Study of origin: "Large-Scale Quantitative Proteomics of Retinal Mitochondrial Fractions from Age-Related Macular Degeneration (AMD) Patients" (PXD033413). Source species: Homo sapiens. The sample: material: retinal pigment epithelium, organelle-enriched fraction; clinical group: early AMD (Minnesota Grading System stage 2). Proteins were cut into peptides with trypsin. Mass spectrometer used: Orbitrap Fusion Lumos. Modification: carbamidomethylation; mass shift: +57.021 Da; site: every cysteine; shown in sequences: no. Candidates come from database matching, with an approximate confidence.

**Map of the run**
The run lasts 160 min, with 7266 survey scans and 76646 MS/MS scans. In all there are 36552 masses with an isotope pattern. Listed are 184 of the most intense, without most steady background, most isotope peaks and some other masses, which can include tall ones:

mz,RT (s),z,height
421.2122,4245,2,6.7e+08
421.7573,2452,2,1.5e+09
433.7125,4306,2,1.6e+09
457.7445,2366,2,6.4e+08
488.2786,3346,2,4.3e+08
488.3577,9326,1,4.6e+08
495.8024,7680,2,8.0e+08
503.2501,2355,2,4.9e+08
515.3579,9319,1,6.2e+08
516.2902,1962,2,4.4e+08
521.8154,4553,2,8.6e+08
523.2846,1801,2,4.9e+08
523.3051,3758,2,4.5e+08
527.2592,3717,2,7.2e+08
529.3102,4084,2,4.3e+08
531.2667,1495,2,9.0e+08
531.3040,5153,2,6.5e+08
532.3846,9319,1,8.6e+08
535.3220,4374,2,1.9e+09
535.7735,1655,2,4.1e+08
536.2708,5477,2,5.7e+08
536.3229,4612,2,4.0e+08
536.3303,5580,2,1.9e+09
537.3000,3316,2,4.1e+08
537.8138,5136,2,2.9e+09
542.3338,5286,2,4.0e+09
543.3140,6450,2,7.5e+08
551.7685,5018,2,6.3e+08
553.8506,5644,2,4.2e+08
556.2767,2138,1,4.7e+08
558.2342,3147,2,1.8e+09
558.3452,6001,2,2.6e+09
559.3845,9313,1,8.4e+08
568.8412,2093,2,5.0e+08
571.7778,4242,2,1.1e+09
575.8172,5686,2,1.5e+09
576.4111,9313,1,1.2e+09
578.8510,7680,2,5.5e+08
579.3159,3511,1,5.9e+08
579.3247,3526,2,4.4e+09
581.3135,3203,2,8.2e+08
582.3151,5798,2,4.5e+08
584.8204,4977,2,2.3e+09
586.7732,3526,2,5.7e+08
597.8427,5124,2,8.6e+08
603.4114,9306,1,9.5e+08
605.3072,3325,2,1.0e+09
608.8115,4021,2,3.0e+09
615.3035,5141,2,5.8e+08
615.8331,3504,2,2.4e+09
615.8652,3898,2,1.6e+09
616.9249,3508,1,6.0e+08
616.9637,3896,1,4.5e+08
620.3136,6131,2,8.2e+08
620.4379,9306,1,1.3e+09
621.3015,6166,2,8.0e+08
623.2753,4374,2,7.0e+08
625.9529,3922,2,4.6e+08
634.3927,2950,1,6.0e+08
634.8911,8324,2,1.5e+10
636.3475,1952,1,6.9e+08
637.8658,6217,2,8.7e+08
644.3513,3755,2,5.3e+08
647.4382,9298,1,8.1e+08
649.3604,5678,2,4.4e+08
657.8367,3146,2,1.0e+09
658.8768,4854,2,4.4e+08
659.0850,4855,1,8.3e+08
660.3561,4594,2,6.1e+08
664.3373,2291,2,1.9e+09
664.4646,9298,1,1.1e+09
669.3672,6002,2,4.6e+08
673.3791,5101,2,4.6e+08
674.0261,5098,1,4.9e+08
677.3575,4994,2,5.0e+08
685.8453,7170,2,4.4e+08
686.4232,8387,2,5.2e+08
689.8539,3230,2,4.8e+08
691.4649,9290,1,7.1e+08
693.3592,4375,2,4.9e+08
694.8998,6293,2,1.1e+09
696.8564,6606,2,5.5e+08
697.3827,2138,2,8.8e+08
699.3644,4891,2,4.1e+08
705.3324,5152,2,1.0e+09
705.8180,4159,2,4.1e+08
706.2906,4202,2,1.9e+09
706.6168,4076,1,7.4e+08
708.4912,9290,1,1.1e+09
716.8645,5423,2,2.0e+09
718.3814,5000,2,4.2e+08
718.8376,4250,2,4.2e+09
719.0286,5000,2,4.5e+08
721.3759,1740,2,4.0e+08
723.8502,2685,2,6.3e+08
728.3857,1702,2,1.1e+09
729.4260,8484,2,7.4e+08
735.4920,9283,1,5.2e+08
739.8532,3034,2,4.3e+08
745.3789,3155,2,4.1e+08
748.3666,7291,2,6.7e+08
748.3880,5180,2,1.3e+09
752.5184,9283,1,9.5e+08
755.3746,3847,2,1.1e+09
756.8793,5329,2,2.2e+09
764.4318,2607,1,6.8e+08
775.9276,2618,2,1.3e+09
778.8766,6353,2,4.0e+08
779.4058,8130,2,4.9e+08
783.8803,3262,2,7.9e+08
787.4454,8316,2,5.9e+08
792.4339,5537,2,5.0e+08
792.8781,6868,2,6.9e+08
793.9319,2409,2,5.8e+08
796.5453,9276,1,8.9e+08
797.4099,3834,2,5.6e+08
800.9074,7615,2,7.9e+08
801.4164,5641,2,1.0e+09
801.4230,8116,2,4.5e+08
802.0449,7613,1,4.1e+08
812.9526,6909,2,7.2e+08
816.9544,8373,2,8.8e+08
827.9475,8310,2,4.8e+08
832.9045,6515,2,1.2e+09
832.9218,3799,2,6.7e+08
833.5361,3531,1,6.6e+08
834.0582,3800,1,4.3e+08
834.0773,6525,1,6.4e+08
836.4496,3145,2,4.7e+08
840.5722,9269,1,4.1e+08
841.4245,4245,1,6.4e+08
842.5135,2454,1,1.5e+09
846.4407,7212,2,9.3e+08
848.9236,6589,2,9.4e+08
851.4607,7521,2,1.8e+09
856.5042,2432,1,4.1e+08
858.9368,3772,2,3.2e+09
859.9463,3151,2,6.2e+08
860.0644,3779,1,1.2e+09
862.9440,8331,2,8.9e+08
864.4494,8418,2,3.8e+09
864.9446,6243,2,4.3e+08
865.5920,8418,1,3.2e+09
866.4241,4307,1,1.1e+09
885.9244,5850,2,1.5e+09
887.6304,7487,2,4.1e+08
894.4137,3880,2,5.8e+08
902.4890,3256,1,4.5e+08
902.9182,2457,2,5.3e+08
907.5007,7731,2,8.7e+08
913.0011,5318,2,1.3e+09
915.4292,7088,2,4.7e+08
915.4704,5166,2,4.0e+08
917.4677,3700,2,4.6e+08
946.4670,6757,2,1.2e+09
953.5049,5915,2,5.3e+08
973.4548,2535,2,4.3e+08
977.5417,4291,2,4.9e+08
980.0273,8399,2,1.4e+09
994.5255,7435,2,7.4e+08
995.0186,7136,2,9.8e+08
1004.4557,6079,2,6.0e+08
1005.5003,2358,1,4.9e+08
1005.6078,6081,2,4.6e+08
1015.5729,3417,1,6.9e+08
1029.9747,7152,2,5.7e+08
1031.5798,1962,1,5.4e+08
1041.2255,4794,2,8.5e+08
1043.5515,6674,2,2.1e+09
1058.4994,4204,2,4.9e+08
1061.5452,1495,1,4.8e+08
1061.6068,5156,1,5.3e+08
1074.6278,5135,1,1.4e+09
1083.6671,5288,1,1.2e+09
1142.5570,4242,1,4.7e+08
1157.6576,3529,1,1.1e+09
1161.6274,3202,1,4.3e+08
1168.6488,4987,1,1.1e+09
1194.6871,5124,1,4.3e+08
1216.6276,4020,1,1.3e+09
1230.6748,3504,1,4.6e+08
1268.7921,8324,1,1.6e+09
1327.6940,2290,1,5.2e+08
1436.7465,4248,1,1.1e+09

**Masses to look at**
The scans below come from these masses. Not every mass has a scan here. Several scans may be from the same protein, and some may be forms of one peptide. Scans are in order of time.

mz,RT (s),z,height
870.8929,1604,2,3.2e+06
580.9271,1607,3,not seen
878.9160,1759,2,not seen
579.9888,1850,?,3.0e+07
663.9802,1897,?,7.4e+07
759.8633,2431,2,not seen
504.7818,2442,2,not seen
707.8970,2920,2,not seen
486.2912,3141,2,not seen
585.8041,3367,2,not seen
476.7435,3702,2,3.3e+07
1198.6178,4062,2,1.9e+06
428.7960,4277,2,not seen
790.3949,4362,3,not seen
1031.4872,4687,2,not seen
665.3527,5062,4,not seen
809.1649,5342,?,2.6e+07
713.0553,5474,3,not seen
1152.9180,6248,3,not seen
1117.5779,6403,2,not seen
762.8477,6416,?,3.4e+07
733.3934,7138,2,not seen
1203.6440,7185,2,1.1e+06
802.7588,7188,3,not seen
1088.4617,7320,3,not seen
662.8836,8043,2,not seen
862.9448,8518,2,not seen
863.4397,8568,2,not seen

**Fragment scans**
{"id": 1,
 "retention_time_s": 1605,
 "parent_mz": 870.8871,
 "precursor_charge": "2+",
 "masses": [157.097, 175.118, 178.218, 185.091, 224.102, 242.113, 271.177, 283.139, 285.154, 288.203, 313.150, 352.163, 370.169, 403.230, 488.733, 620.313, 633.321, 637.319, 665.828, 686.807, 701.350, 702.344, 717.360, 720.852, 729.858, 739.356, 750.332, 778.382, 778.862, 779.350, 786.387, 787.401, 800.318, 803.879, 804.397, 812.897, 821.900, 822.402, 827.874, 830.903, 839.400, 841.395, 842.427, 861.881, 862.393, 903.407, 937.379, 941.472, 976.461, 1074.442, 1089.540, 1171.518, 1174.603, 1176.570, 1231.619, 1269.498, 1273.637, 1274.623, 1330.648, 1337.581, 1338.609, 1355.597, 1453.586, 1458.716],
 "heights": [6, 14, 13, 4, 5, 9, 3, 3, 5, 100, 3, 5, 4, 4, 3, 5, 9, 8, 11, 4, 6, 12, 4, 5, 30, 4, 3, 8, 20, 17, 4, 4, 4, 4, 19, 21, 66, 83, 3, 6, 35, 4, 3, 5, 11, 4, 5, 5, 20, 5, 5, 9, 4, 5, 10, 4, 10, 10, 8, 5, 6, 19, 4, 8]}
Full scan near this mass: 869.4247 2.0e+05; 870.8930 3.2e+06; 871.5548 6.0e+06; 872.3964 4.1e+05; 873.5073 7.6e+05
Interpretation: SPGAGPSLHHS(+79.97)TEDLR
Reliability: strong
Protein: Electrogenic sodium bicarbonate cotransporter 4 (SLC4A5, Q9BY07)
Fragment matches: 175.12 is y1; 288.20 is y2; 403.23 is y3; 633.32 is y5; 800.32 is y6; 937.38 is y7; 1074.44 is y8; 750.33 is y13²⁺; 185.09 is b2; 242.11 is b3; 313.15 is b4; 370.17 is b5; 804.40 is b9; 941.47 is b10; 1453.59 is b14; 271.18 is y2-NH3; 702.34 is y6-H3PO4; 839.40 is y7-H3PO4; 976.46 is y8-H3PO4; 488.73 is y8-H3PO4²⁺; 1089.54 is y9-H3PO4; 1176.57 is y10-H3PO4; 1273.64 is y11-H3PO4; 637.32 is y11-H3PO4²⁺; 1330.65 is y12-H3PO4; 665.83 is y12-H3PO4²⁺; 701.35 is y13-H3PO4²⁺; 1458.72 is y14-H3PO4; 729.86 is y14-H3PO4²⁺; 778.38 is y15-H3PO4²⁺; 224.10 is b3-H2O; 352.16 is b5-H2O; 786.39 is b9-H2O; 1355.60 is b14-H3PO4; 157.10 is a2; 285.15 is a4; 821.90 is p-H3PO4²⁺; 861.88 is p-H2O²⁺; 283.14 is internal-PGAG; 822.40 is p-H3PO4²⁺+i

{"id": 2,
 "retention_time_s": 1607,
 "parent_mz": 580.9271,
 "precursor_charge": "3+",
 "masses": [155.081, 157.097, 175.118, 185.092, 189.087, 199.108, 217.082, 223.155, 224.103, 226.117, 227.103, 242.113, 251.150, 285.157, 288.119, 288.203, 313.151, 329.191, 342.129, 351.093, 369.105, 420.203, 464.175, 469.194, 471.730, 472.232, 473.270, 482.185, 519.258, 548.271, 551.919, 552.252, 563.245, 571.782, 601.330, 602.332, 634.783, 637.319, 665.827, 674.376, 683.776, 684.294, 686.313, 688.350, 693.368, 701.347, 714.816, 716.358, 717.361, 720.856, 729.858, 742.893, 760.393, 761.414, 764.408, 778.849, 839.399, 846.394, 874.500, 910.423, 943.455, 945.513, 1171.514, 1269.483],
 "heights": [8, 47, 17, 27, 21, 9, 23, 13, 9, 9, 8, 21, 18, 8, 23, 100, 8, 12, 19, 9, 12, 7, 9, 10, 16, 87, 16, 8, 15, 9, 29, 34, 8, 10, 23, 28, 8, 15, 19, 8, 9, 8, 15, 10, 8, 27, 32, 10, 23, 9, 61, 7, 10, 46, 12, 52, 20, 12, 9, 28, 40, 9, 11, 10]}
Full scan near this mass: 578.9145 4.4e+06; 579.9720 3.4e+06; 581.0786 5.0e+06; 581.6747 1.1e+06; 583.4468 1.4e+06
The same neutral mass as scan 1, in a different charge state and at about the same time. Recurring here: scan 1's b2, b3, b4, y1 and y2.
Interpretation: SPGAGPSLHHS(+79.97)TEDLR
Reliability: moderate
Also possible: SPGAGPSLHHST(+79.97)EDLR - very weak
The fragments leave the site open.
Protein: Electrogenic sodium bicarbonate cotransporter 4 (SLC4A5, Q9BY07)
Fragment matches, assuming the first: 175.12 is y1; 288.20 is y2; 469.19 is y7²⁺; 686.31 is y11²⁺; 714.82 is y12²⁺; 778.85 is y14²⁺; 551.92 is y15³⁺; 185.09 is b2; 242.11 is b3; 313.15 is b4; 839.40 is y7-H3PO4; 420.20 is y7-H3PO4²⁺; 637.32 is y11-H3PO4²⁺; 665.83 is y12-H3PO4²⁺; 701.35 is y13-H3PO4²⁺; 729.86 is y14-H3PO4²⁺; 224.10 is b3-H2O; 157.10 is a2; 285.16 is a4; 548.27 is p-H3PO4³⁺; 226.12 is internal-PGA; 552.25 is y15³⁺+i

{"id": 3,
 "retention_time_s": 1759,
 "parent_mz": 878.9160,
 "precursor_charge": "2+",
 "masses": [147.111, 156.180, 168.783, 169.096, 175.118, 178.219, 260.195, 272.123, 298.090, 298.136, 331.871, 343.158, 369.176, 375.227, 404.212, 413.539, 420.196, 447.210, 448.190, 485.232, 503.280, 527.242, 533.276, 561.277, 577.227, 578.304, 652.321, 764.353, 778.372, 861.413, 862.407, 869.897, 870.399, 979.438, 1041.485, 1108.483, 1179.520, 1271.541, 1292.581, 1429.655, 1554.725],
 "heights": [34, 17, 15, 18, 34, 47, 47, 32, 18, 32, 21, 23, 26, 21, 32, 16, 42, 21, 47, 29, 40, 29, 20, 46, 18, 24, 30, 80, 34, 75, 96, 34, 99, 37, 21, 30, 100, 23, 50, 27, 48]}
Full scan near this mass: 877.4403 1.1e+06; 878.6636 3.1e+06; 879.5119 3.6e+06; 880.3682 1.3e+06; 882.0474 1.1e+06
Interpretation: QAQHLAETGSNMNDLK
Reliability: strong
Protein: Superkiller complex protein 3 (SKIC3, Q6PGP7)
Fragment matches: 147.11 is y1; 260.20 is y2; 375.23 is y3; 979.44 is y9; 1108.48 is y10; 1179.52 is y11; 1292.58 is y12; 1429.66 is y13; 578.30 is b5; 778.37 is b7; 447.21 is b4-H2O; 448.19 is b4-NH3; 561.28 is b5-NH3; 861.41 is b8-H2O; 862.41 is b8-NH3; 869.90 is p-H2O²⁺; 870.40 is p-NH3²⁺; 343.16 is internal-NDL

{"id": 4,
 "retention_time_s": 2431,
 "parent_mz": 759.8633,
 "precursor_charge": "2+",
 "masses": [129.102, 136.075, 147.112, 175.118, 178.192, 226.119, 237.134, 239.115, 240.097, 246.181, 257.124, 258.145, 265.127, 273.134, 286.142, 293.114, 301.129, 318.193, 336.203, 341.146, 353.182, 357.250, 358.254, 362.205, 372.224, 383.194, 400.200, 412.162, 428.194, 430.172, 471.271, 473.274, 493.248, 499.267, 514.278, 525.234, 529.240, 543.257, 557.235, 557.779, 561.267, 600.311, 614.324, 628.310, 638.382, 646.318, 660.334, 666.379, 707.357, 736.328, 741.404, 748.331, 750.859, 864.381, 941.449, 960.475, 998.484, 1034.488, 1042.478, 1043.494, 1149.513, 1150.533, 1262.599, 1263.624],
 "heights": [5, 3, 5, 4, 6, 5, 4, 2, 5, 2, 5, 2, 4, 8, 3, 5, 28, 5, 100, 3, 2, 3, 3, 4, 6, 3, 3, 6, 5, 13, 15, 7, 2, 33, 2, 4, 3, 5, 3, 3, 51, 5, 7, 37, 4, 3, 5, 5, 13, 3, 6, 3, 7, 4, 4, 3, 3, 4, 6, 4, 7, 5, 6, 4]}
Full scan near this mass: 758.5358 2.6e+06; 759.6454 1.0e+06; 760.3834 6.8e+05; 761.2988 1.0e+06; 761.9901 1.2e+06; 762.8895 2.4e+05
Interpretation: QQIDGLQNEMSQK
Reliability: strong
Protein: A-kinase anchor protein 9 (AKAP9, Q99996)
Fragment matches: 147.11 is y1; 362.21 is y3; 493.25 is y4; 736.33 is y6; 864.38 is y7; 1034.49 is y9; 1149.51 is y10; 1262.60 is y11; 257.12 is b2; 129.10 is y1-H2O; 258.15 is y2-NH3; 239.12 is b2-H2O; 240.10 is b2-NH3; 353.18 is b3-NH3; 525.23 is b5-NH3; 750.86 is p-H2O²⁺

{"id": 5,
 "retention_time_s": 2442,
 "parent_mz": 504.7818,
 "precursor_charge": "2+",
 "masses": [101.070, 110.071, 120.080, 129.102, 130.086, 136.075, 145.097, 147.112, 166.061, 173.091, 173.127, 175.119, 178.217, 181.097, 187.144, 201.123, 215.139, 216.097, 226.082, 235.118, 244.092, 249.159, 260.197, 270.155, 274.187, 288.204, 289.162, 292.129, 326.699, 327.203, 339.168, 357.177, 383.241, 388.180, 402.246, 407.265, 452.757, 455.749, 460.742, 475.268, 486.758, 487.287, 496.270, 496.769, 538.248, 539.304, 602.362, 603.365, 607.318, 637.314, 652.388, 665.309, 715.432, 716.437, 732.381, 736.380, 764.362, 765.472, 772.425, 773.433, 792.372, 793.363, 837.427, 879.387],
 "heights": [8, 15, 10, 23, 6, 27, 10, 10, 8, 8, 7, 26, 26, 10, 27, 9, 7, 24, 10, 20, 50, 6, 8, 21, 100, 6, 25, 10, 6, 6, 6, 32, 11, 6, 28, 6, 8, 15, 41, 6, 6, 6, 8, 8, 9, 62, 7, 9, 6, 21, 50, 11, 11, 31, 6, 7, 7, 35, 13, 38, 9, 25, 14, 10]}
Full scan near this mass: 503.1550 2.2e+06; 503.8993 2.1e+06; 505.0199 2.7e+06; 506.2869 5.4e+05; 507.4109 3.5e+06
Interpretation: NELLHLGGR
Reliability: very strong
Protein: Superkiller complex protein 3 (SKIC3, Q6PGP7)
Fragment matches: 175.12 is y1; 289.16 is y3; 402.25 is y4; 539.30 is y5; 270.16 is y5²⁺; 652.39 is y6; 326.70 is y6²⁺; 765.47 is y7; 383.24 is y7²⁺; 244.09 is b2; 357.18 is b3; 607.32 is b5; 226.08 is b2-H2O; 339.17 is b3-H2O; 216.10 is a2; 496.27 is p-NH3²⁺; 110.07 is immonium H; 496.77 is p-NH3²⁺+i

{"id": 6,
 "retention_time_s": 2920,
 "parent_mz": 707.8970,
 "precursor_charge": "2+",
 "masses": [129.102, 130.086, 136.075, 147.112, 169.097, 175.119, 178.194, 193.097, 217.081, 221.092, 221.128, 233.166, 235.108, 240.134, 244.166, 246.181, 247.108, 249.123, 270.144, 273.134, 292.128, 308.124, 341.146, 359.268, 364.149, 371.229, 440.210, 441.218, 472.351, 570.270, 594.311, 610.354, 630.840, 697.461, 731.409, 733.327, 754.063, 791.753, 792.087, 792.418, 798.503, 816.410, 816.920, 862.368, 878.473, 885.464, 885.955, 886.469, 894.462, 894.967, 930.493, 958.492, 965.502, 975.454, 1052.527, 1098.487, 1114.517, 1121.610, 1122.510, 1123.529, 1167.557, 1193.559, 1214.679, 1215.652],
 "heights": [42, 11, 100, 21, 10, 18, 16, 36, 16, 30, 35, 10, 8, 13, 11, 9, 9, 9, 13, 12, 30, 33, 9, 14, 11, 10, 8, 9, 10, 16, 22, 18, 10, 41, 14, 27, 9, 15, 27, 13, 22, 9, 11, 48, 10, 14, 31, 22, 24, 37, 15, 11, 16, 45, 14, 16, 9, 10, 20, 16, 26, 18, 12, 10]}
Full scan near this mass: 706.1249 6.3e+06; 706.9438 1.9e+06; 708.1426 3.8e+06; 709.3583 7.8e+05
Interpretation: ISSSNQTPQILVK
Reliability: strong
Protein: A-kinase anchor protein 9 (AKAP9, Q99996)
Fragment matches: 147.11 is y1; 246.18 is y2; 359.27 is y3; 472.35 is y4; 697.46 is y6; 798.50 is y7; 1214.68 is y11; 129.10 is y1-H2O; 130.09 is y1-NH3; 270.14 is b3-H2O

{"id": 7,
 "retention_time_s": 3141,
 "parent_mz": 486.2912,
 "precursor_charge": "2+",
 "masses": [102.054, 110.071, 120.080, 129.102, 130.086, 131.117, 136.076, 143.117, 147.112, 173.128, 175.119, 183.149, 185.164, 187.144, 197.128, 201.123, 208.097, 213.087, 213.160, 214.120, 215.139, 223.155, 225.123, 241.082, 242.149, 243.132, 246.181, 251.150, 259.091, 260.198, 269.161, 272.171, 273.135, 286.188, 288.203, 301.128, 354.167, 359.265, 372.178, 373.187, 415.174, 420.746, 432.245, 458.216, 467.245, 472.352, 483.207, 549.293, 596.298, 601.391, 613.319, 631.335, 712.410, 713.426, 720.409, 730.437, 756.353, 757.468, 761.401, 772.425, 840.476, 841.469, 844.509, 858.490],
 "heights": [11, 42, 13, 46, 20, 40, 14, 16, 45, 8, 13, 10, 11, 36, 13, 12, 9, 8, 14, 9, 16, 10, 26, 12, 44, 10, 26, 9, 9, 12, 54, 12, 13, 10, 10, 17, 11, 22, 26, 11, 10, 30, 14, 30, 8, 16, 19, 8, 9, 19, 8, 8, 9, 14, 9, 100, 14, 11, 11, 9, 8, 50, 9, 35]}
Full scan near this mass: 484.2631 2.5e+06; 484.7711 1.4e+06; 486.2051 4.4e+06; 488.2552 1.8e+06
Interpretation: LQEELLVK
Reliability: very strong
Protein: A-kinase anchor protein 9 (AKAP9, Q99996)
Fragment matches: 147.11 is y1; 246.18 is y2; 359.27 is y3; 472.35 is y4; 601.39 is y5; 730.44 is y6; 858.49 is y7; 242.15 is b2; 613.32 is b5; 129.10 is y1-H2O; 130.09 is y1-NH3; 840.48 is y7-H2O; 841.47 is y7-NH3; 420.75 is y7-H2O²⁺; 225.12 is b2-NH3; 354.17 is b3-NH3; 483.21 is b4-NH3; 185.16 is internal-LV-CO; 213.16 is internal-LV; 215.14 is internal-EL-CO; 241.08 is internal-EE-H2O; 243.13 is internal-EL; 259.09 is internal-EE; 372.18 is internal-EEL; 102.05 is immonium E

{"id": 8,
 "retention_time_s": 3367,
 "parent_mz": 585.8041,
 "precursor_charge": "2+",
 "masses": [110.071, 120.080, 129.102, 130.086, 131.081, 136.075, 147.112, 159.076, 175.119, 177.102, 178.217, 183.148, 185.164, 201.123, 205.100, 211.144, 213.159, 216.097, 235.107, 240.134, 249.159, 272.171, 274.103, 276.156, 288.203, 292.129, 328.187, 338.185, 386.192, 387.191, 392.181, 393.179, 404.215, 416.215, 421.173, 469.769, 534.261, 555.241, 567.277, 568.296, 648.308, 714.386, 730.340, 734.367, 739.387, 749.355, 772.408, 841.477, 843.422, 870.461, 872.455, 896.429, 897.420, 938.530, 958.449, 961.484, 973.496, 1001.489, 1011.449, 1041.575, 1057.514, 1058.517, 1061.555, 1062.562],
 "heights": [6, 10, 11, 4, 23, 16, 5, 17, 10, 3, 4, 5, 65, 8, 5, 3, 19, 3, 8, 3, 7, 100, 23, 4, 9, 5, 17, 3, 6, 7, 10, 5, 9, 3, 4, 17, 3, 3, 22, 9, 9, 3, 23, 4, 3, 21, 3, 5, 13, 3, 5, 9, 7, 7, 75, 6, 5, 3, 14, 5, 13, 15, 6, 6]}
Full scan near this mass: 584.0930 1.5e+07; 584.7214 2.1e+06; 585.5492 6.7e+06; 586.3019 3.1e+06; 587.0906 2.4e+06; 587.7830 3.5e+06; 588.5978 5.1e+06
Interpretation: LVDLYYQEK
Reliability: very strong
Protein: Superkiller complex protein 3 (SKIC3, Q6PGP7)
Fragment matches: 147.11 is y1; 276.16 is y2; 404.22 is y3; 567.28 is y4; 730.34 is y5; 843.42 is y6; 958.45 is y7; 1057.51 is y8; 213.16 is b2; 328.19 is b3; 129.10 is y1-H2O; 130.09 is y1-NH3; 387.19 is y3-NH3; 185.16 is a2; 392.18 is internal-DLY; 555.24 is internal-DLYY; 136.08 is immonium Y; 1058.52 is y8+i
Probably mixed in: SADFTNFDPR, 2+, precursor 585.26. Ions: 159.08 is b2; 175.12 is y1; 272.17 is y2; 274.10 is b3; 421.17 is b4; 648.31 is y5; 749.36 is y6; 896.43 is y7; 1011.45 is y8

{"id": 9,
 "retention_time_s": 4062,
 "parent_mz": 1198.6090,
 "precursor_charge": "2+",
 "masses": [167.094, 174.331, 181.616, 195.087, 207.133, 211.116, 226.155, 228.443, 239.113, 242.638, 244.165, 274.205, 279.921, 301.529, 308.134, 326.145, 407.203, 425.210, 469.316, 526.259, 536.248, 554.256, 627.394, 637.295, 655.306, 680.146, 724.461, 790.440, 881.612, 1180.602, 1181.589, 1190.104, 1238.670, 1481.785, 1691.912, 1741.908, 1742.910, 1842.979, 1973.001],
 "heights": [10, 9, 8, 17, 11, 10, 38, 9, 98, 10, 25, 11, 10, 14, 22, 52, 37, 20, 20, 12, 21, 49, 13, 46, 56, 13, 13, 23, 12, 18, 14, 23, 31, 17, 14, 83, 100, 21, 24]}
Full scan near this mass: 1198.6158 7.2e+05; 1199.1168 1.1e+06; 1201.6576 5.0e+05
Interpretation: THSVETPYGSVTFTVYGTPKPK
Reliability: very strong
Protein: Protein NDRG2 (NDRG2, Q9UN36)
Fragment matches: 244.17 is y2; 469.32 is y4; 627.39 is y6; 790.44 is y7; 1238.67 is y11; 1481.79 is y14; 1741.91 is y16; 1842.98 is y17; 239.11 is b2; 326.15 is b3; 425.21 is b4; 554.26 is b5; 655.31 is b6; 226.16 is y2-H2O; 308.13 is b3-H2O; 407.20 is b4-H2O; 536.25 is b5-H2O; 637.30 is b6-H2O; 211.12 is a2; 526.26 is a5; 1190.10 is p-NH3²⁺; 1742.91 is y16+i

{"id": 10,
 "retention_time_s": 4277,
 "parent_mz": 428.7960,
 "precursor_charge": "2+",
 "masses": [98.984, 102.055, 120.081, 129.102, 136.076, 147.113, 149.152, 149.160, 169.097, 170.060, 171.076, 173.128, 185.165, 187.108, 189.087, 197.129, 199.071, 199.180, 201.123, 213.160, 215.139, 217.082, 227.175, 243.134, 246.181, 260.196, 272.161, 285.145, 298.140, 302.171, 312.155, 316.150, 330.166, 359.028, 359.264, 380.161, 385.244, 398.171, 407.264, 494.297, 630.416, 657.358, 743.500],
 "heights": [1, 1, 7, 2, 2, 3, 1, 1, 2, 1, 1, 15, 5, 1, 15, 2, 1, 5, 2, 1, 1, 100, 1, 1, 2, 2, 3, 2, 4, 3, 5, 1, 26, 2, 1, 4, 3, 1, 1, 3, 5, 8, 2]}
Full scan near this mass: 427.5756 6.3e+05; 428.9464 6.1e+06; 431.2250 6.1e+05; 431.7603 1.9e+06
Interpretation: ILSALIVK
Reliability: strong
Protein: Mitoguardin 1 (MIGA1, Q8NAN2)
Fragment matches: 147.11 is y1; 246.18 is y2; 359.26 is y3; 630.42 is y6; 743.50 is y7; 227.18 is b2; 385.24 is b4; 129.10 is y1-H2O; 199.18 is a2

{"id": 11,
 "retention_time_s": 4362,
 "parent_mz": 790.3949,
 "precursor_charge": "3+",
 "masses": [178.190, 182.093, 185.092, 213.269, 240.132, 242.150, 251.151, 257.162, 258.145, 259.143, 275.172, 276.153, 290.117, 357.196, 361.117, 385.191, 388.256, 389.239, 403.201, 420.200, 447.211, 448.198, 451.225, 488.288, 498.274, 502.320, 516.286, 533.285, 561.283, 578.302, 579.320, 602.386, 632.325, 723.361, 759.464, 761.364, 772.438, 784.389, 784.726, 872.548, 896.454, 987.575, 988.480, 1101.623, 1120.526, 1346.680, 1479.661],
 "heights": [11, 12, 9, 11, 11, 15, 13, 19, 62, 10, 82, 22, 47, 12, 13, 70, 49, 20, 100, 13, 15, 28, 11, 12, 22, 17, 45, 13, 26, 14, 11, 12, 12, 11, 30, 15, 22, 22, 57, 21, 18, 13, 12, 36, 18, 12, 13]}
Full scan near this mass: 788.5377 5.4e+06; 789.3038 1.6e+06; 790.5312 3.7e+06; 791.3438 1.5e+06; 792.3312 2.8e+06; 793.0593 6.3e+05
Against scan 3, this peptide measures about 612.35 Da heavier. Recurring here: scan 3's b5. Shifted by that mass: that scan's y1 to 759.46 (y6 here), y2 to 872.55 (y7 here), y3 to 987.58 (y8 here).
Interpretation: QAQHLAETGSNMNDLKELLEK
Reliability: strong
Protein: Superkiller complex protein 3 (SKIC3, Q6PGP7)
Fragment matches: 276.15 is y2; 389.24 is y3; 502.32 is y4; 759.46 is y6; 872.55 is y7; 987.58 is y8; 1101.62 is y9; 1346.68 is y11; 896.45 is y16²⁺; 578.30 is b5; 258.15 is y2-H2O; 182.09 is b2-H2O; 447.21 is b4-H2O; 448.20 is b4-NH3; 561.28 is b5-NH3; 632.33 is b6-NH3; 761.36 is b7-NH3; 784.39 is p-H2O³⁺; 784.73 is p-NH3³⁺; 361.12 is internal-MND

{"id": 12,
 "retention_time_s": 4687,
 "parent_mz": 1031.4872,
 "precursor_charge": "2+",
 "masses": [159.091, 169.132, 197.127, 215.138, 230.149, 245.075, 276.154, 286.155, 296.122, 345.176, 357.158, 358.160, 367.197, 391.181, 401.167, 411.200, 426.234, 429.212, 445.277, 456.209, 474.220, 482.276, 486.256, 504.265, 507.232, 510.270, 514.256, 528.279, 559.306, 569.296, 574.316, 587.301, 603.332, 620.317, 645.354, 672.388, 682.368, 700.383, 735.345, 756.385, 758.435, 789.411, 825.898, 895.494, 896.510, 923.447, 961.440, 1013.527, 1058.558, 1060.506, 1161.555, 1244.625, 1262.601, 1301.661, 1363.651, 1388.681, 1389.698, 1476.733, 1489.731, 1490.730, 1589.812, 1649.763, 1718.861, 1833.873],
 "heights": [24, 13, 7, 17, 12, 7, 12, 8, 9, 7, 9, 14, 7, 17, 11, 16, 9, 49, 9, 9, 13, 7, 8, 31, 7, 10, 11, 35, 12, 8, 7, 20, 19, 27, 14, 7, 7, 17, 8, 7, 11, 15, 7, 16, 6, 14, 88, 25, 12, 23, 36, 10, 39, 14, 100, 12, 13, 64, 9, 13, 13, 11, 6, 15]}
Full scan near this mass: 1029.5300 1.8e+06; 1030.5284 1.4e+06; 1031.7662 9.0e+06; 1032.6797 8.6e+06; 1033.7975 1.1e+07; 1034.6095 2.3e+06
Interpretation: ESPVCTSGWYHLAEAQVK
Reliability: very strong
Protein: Superkiller complex protein 3 (SKIC3, Q6PGP7)
Fragment matches: 445.28 is y4; 574.32 is y5; 645.35 is y6; 758.44 is y7; 895.49 is y8; 1058.56 is y9; 1244.63 is y10; 1301.66 is y11; 1388.68 is y12; 1489.73 is y13; 1649.76 is y14; 923.45 is y16²⁺; 296.12 is b3-H2O; 159.09 is immonium W; 1490.73 is y13+i

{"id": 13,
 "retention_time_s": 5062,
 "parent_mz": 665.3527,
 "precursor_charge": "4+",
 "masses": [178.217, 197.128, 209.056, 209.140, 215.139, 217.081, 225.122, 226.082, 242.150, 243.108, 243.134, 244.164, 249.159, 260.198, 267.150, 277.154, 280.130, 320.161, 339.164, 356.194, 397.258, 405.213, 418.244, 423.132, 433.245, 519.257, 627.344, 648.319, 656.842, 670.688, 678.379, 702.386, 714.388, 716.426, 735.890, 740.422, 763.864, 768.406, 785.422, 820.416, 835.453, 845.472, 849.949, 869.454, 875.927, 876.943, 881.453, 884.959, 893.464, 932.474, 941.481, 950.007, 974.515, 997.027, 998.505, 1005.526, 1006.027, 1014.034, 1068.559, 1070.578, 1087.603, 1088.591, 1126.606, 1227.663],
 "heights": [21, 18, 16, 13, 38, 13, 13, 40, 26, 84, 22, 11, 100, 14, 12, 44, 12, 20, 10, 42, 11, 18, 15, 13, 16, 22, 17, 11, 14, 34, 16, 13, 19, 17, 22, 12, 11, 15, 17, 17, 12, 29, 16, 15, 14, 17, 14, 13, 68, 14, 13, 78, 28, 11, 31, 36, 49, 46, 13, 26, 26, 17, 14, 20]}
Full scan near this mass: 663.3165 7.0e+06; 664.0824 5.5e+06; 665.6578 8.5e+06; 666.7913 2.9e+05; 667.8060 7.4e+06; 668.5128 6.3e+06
Interpretation: NQIYIQLSEVDKTKEELTEHIK
Reliability: very strong
Protein: Melanoma inhibitory activity protein 2 (MIA2, Q96PC5) (or a close relative)
Fragment matches: 260.20 is y2; 397.26 is y3; 627.34 is y5; 740.42 is y6; 998.51 is y8; 1126.61 is y9; 1227.66 is y10; 678.38 is y11²⁺; 735.89 is y12²⁺; 785.42 is y13²⁺; 849.95 is y14²⁺; 893.46 is y15²⁺; 950.01 is y16²⁺; 1014.03 is y17²⁺; 1070.58 is y18²⁺; 768.41 is y19³⁺; 243.11 is b2; 356.19 is b3; 519.26 is b4; 884.96 is y15-NH3²⁺; 941.48 is y16-NH3²⁺; 1005.53 is y17-NH3²⁺; 226.08 is b2-NH3; 339.16 is b3-NH3; 197.13 is internal-LT-H2O; 215.14 is internal-LT; 217.08 is internal-SE; 242.15 is internal-QI; 249.16 is internal-IY-CO; 277.15 is internal-IY; 405.21 is internal-QIY; 1006.03 is y17-NH3²⁺+i
Probably mixed in: EILEELQLNTK, 2+, precursor 665.37. Ions: 243.13 is b2; 716.43 is y6; 845.47 is y7; 974.52 is y8; 1087.60 is y9

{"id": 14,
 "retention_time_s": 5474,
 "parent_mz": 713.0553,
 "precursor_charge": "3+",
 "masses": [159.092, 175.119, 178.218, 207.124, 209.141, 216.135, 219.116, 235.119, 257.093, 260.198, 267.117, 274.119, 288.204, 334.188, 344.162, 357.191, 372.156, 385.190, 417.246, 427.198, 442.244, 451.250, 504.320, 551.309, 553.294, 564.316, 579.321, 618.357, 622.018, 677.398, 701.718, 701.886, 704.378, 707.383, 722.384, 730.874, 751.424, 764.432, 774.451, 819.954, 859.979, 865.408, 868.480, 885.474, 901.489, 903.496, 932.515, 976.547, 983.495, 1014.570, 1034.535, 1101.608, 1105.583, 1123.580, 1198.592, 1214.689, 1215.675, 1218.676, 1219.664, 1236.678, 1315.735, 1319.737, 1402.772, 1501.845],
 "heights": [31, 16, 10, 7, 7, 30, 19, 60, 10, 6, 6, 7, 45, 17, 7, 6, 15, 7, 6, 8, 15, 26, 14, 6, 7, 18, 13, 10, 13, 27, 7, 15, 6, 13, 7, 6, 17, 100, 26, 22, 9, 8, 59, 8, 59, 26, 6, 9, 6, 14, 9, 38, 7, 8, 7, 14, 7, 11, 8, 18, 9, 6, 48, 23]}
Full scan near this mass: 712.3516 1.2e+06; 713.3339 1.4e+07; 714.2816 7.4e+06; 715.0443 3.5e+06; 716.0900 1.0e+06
Interpretation: WSKPHVSTLSLHSLFELR
Reliability: very strong
Protein: Electrogenic sodium bicarbonate cotransporter 4 (SLC4A5, Q9BY07)
Fragment matches: 175.12 is y1; 288.20 is y2; 417.25 is y3; 564.32 is y4; 677.40 is y5; 764.43 is y6; 901.49 is y7; 451.25 is y7²⁺; 1014.57 is y8; 1101.61 is y9; 551.31 is y9²⁺; 1214.69 is y10; 1315.74 is y11; 1402.77 is y12; 701.89 is y12²⁺; 1501.85 is y13; 751.42 is y13²⁺; 819.95 is y14²⁺; 868.48 is y15²⁺; 579.32 is y15³⁺; 622.02 is y16³⁺; 274.12 is b2; 1123.58 is b10; 1236.68 is b11; 442.24 is y7-H2O²⁺; 859.98 is y15-NH3²⁺; 385.19 is b3-NH3; 1105.58 is b10-H2O; 553.29 is b10-H2O²⁺; 1218.68 is b11-H2O; 1219.66 is b11-NH3; 722.38 is b13-NH3²⁺; 707.38 is p-NH3³⁺; 207.12 is internal-PH-CO; 216.14 is internal-SK; 235.12 is internal-PH; 334.19 is internal-PHV; 159.09 is immonium W

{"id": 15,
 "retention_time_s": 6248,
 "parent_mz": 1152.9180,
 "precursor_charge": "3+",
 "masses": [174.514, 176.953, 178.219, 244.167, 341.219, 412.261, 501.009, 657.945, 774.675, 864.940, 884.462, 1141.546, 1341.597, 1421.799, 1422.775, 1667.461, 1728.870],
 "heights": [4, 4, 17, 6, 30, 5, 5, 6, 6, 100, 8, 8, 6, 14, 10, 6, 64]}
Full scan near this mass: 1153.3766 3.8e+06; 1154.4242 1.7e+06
Interpretation: MNVRMFSLM(+15.99)VGIFSVLNTTQFFIFDLNQK
Reliability: very weak
Also possible: M(+15.99)NVRMFSLMVGIFSVLNTTQFFIFDLNQK - very weak; MNVRM(+15.99)FSLMVGIFSVLNTTQFFIFDLNQK - very weak
The fragments leave the site open.
Protein: Transmembrane protein 217B (TMEM217B, A0A494BZU4), if the peptide is right
Fragment matches, assuming the first: 1728.87 is b15; 864.94 is b15²⁺

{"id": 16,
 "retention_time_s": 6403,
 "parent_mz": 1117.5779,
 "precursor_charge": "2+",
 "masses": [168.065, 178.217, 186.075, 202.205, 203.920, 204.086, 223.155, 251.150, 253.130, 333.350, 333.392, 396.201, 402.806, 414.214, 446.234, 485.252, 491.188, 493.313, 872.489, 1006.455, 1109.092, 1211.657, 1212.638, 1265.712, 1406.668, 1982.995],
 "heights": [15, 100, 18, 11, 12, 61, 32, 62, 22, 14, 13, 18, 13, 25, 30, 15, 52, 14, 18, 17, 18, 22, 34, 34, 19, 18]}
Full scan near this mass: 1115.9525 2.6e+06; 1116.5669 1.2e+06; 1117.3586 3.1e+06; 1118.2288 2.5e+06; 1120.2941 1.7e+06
Interpretation: HLYAKDDYELIDVLVNNAK as its M+1 isotope
Reliability: strong
Protein: Superkiller complex protein 3 (SKIC3, Q6PGP7)
Fragment matches: 446.23 is y4; 872.49 is y8; 1983.00 is y17; 251.15 is b2; 414.21 is b3; 485.25 is b4; 1006.46 is b8; 396.20 is b3-H2O; 223.16 is a2

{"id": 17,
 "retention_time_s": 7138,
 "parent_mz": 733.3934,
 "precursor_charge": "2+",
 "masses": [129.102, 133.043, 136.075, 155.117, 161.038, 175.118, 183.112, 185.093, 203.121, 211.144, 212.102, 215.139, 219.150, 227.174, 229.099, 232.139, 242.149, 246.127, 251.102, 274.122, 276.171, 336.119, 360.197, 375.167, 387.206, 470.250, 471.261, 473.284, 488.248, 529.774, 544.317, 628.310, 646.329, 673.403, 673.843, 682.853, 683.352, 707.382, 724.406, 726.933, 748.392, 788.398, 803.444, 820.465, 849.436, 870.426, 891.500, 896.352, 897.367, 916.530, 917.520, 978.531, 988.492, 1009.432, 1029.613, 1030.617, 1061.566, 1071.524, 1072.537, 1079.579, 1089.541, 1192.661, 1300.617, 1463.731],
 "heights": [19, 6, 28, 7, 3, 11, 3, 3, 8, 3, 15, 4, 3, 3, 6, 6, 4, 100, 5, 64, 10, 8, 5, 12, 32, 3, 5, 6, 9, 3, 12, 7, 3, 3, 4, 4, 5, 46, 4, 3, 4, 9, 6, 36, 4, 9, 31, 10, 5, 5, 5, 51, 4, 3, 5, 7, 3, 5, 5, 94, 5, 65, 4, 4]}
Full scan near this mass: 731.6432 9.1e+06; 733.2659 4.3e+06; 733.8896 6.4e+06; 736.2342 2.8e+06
Interpretation: CLLTSAIYALQGR
Reliability: very strong
Protein: Superkiller complex protein 3 (SKIC3, Q6PGP7)
Fragment matches: 175.12 is y1; 232.14 is y2; 360.20 is y3; 473.28 is y4; 544.32 is y5; 707.38 is y6; 820.47 is y7; 891.50 is y8; 978.53 is y9; 1079.58 is y10; 1192.66 is y11; 274.12 is b2; 387.21 is b3; 488.25 is b4; 803.44 is y7-NH3; 1061.57 is y10-H2O; 628.31 is b6-H2O; 133.04 is a1; 246.13 is a2; 215.14 is internal-LT; 227.17 is internal-LL; 242.15 is internal-LQ; 136.08 is immonium Y

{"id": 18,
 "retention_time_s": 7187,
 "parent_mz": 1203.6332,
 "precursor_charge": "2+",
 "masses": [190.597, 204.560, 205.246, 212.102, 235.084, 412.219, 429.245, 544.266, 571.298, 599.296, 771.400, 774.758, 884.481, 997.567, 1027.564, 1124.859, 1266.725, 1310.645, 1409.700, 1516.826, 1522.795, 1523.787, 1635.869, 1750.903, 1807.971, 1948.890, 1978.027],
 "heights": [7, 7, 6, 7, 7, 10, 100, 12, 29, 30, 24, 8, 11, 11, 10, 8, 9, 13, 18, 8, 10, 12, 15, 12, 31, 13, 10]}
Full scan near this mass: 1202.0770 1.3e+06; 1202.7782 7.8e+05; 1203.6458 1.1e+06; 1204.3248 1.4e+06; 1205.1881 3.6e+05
Interpretation: YALNHPDTVEGLVLINIDPNAK
Reliability: strong
Protein: Protein NDRG2 (NDRG2, Q9UN36)
Fragment matches: 429.25 is y4; 544.27 is y5; 771.40 is y7; 884.48 is y8; 997.57 is y9; 1266.73 is y12; 1807.97 is y17; 599.30 is b5; 1310.65 is b12; 1409.70 is b13; 1522.80 is b14; 1635.87 is b15; 1978.03 is b18; 412.22 is y4-NH3; 571.30 is a5; 212.10 is internal-PN; 1523.79 is b14+i

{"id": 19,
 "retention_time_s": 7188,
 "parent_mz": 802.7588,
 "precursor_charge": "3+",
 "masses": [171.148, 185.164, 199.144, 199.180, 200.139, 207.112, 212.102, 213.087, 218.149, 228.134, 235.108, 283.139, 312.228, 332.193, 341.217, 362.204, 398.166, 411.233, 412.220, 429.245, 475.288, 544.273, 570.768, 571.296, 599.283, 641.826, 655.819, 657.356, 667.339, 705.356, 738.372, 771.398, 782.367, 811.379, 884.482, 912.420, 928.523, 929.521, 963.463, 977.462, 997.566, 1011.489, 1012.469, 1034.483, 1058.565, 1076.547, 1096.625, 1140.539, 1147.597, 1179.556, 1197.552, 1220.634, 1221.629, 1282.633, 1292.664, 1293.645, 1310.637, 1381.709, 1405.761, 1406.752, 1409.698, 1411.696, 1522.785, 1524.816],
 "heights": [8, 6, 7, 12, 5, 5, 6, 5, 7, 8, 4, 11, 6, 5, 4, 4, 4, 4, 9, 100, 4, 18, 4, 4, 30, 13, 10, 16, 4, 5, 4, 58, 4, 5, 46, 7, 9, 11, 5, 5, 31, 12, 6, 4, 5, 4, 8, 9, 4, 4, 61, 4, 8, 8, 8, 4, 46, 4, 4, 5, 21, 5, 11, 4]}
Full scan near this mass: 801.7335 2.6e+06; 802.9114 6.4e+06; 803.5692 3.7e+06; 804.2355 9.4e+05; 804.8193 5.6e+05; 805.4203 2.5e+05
The same neutral mass as scan 18, in a different charge state and at about the same time. The peaks in common include that scan's b12, b13, b14, y4, y5, y7, y8 and y9.
Interpretation: YALNHPDTVEGLVLINIDPNAK
Reliability: very strong
Protein: Protein NDRG2 (NDRG2, Q9UN36)
Fragment matches: 218.15 is y2; 332.19 is y3; 429.25 is y4; 544.27 is y5; 657.36 is y6; 771.40 is y7; 884.48 is y8; 997.57 is y9; 1096.63 is y10; 235.11 is b2; 811.38 is b7; 912.42 is b8; 1011.49 is b9; 1140.54 is b10; 570.77 is b10²⁺; 1197.55 is b11; 1310.64 is b12; 655.82 is b12²⁺; 1409.70 is b13; 705.36 is b13²⁺; 1522.79 is b14; 200.14 is y2-H2O; 411.23 is y4-H2O; 412.22 is y4-NH3; 207.11 is a2; 1282.63 is a12; 1381.71 is a13; 212.10 is internal-PN; 213.09 is internal-PD; 228.13 is internal-LN; 283.14 is internal-PNA; 341.22 is internal-LIN; 398.17 is internal-DPNA

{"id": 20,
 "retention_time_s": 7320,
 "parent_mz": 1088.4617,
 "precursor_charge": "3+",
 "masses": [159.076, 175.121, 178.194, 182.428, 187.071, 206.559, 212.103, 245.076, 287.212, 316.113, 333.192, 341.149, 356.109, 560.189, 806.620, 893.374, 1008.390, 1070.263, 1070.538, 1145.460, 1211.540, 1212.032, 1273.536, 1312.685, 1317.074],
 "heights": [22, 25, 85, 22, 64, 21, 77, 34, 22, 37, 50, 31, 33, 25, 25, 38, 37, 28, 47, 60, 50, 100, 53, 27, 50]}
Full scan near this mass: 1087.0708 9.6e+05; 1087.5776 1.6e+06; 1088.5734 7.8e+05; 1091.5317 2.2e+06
Interpretation: GEEDEAPNPTLFTEMDTLQHDGDQMEWK
Reliability: strong
Protein: Electrogenic sodium bicarbonate cotransporter 4 (SLC4A5, Q9BY07)
Fragment matches: 333.19 is y2; 893.37 is y7; 1008.39 is y8; 1145.46 is y9; 1273.54 is y10; 1211.54 is y20²⁺; 1317.07 is y22²⁺; 187.07 is b2; 316.11 is b3; 560.19 is b5; 159.08 is a2; 212.10 is internal-PN; 245.08 is internal-ED; 1212.03 is y20²⁺+i

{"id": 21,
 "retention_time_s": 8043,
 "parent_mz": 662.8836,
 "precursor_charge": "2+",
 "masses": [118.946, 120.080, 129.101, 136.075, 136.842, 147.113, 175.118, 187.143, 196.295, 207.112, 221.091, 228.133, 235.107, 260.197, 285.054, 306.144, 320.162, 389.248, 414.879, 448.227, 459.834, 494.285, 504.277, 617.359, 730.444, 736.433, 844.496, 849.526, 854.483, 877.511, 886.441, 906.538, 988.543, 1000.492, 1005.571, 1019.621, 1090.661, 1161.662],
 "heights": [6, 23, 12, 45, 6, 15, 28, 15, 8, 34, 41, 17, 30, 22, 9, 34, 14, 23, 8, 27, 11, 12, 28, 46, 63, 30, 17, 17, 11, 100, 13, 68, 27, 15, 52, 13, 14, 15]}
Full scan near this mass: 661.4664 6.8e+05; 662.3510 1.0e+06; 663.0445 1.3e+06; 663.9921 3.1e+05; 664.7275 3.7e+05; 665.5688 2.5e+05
Interpretation: SFALGIYTLAIR
Reliability: very strong
Protein: Solute carrier organic anion transporter family member 1C1 (SLCO1C1, Q9NYB5)
Fragment matches: 175.12 is y1; 736.43 is y6; 906.54 is y8; 1019.62 is y9; 1090.66 is y10; 235.11 is b2; 306.14 is b3; 207.11 is a2; 120.08 is immonium F; 136.08 is immonium Y
Probably mixed in: YGVQFLLDTLR, 2+, precursor 662.86. Ions: 221.09 is b2; 320.16 is b3; 389.25 is y3; 504.28 is y4; 617.36 is y5; 730.44 is y6; 877.51 is y7; 1005.57 is y8; 1161.66 is y10

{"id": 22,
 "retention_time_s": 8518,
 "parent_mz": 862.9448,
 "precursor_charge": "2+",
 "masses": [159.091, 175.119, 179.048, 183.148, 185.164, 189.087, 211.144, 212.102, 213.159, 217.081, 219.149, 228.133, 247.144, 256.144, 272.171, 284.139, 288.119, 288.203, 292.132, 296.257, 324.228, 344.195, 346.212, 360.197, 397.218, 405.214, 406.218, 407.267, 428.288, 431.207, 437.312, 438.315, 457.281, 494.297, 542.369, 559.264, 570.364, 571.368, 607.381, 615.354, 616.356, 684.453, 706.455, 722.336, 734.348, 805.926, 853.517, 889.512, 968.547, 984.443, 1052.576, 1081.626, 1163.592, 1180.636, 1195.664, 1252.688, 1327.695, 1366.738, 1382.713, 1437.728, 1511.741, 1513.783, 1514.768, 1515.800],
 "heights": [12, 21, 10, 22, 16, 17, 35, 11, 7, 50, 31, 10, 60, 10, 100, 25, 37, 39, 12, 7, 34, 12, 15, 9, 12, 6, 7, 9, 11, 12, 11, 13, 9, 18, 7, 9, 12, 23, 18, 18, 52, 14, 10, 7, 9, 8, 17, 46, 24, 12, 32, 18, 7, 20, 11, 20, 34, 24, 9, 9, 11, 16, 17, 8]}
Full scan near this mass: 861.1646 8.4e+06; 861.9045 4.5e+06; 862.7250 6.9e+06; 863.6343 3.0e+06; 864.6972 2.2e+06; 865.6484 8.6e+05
Interpretation: SEAANGNLDFVLSFLK
Reliability: very strong
Protein: Leucine-rich PPR motif-containing protein, mitochondrial (LRPPRC, P42704)
Fragment matches: 407.27 is y3; 494.30 is y4; 607.38 is y5; 706.46 is y6; 853.52 is y7; 968.55 is y8; 1081.63 is y9; 1195.66 is y10; 1252.69 is y11; 1366.74 is y12; 217.08 is b2; 288.12 is b3; 189.09 is a2
Probably mixed in: IPWFQYPIIYDIR, 2+, precursor 862.46. Ions: 175.12 is y1; 211.14 is b2; 288.20 is y2; 889.51 is y7; 1052.58 is y8; 1180.64 is y9; 1327.70 is y10; 1513.78 is y11

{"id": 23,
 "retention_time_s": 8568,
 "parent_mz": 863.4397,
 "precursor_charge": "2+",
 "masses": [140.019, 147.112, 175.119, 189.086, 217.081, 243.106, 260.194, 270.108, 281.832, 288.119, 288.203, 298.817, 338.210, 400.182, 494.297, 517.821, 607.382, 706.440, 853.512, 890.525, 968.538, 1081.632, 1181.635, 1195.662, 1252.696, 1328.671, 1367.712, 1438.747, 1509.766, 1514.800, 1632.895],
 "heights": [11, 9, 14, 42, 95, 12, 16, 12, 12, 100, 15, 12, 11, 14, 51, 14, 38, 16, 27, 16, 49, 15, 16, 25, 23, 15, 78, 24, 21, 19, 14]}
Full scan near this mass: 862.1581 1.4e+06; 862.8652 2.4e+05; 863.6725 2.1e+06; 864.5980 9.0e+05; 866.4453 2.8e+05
Relative to scan 22, this peptide measures about 0.99 Da heavier. Shared peaks include scan 22's y4, y5, y6, y7, y8, y9, y10 and y11. Moved by the same mass: scan 22's y12 to 1367.71.
Interpretation: SEAAN(+0.98)GNLDFVLSFLK
Reliability: very strong
Protein: Leucine-rich PPR motif-containing protein, mitochondrial (LRPPRC, P42704)
Fragment matches: 147.11 is y1; 260.19 is y2; 494.30 is y4; 607.38 is y5; 706.44 is y6; 853.51 is y7; 968.54 is y8; 1081.63 is y9; 1195.66 is y10; 1252.70 is y11; 1367.71 is y12; 1438.75 is y13; 1509.77 is y14; 217.08 is b2; 288.12 is b3; 270.11 is b3-H2O; 189.09 is a2; 400.18 is internal-N(+0.98)GNL

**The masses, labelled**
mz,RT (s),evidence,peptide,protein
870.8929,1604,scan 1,SPGAGPSLHHS(+79.97)TEDLR,SLC4A5
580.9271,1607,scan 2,SPGAGPSLHHS(+79.97)TEDLR (site uncertain),SLC4A5
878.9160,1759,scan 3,QAQHLAETGSNMNDLK,SKIC3
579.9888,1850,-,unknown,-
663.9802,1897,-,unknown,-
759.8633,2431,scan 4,QQIDGLQNEMSQK,AKAP9
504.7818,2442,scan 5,NELLHLGGR,SKIC3
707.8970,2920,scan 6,ISSSNQTPQILVK,AKAP9
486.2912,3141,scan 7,LQEELLVK,AKAP9
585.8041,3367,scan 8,LVDLYYQEK,SKIC3
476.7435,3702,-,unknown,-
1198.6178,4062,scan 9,THSVETPYGSVTFTVYGTPKPK,NDRG2
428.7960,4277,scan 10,ILSALIVK,MIGA1
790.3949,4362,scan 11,QAQHLAETGSNMNDLKELLEK,SKIC3
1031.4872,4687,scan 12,ESPVCTSGWYHLAEAQVK,SKIC3
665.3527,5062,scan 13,NQIYIQLSEVDKTKEELTEHIK,MIA2 (or a close relative)
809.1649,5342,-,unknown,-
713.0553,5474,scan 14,WSKPHVSTLSLHSLFELR,SLC4A5
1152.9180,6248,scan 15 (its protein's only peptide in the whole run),MNVRMFSLM(+15.99)VGIFSVLNTTQFFIFDLNQK (only a guess),"TMEM217B, if the peptide is right (rests on one peptide)"
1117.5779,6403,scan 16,HLYAKDDYELIDVLVNNAK as its M+1 isotope,SKIC3
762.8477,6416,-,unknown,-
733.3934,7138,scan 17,CLLTSAIYALQGR,SKIC3
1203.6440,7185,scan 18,YALNHPDTVEGLVLINIDPNAK,NDRG2
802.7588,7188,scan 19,YALNHPDTVEGLVLINIDPNAK,NDRG2
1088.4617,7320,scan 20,GEEDEAPNPTLFTEMDTLQHDGDQMEWK,SLC4A5
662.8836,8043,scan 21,SFALGIYTLAIR,SLCO1C1
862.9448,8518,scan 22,SEAANGNLDFVLSFLK,LRPPRC
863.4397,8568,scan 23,SEAAN(+0.98)GNLDFVLSFLK,LRPPRC

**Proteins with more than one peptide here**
- Scans 1, 2, 14 and 20: 3 peptides of Electrogenic sodium bicarbonate cotransporter 4 (SLC4A5, Q9BY07). These scans cover residues 103-130, 149-166 and 245-260 of its 1137 residues.
- Scans 3, 5, 8, 11, 12, 16 and 17: 7 peptides of Superkiller complex protein 3 (SKIC3, Q6PGP7). These scans cover residues 122-130, 301-318, 756-764, 789-809, 1162-1174 and 1529-1547 of its 1564 residues.
- Scans 4, 6 and 7: 3 peptides of A-kinase anchor protein 9 (AKAP9, Q99996). These scans cover residues 665-677, 2715-2722 and 2788-2800 of its 3907 residues.
- Scans 9, 18 and 19: 2 peptides of Protein NDRG2 (NDRG2, Q9UN36). These scans cover residues 40-61 and 155-176 of its 371 residues.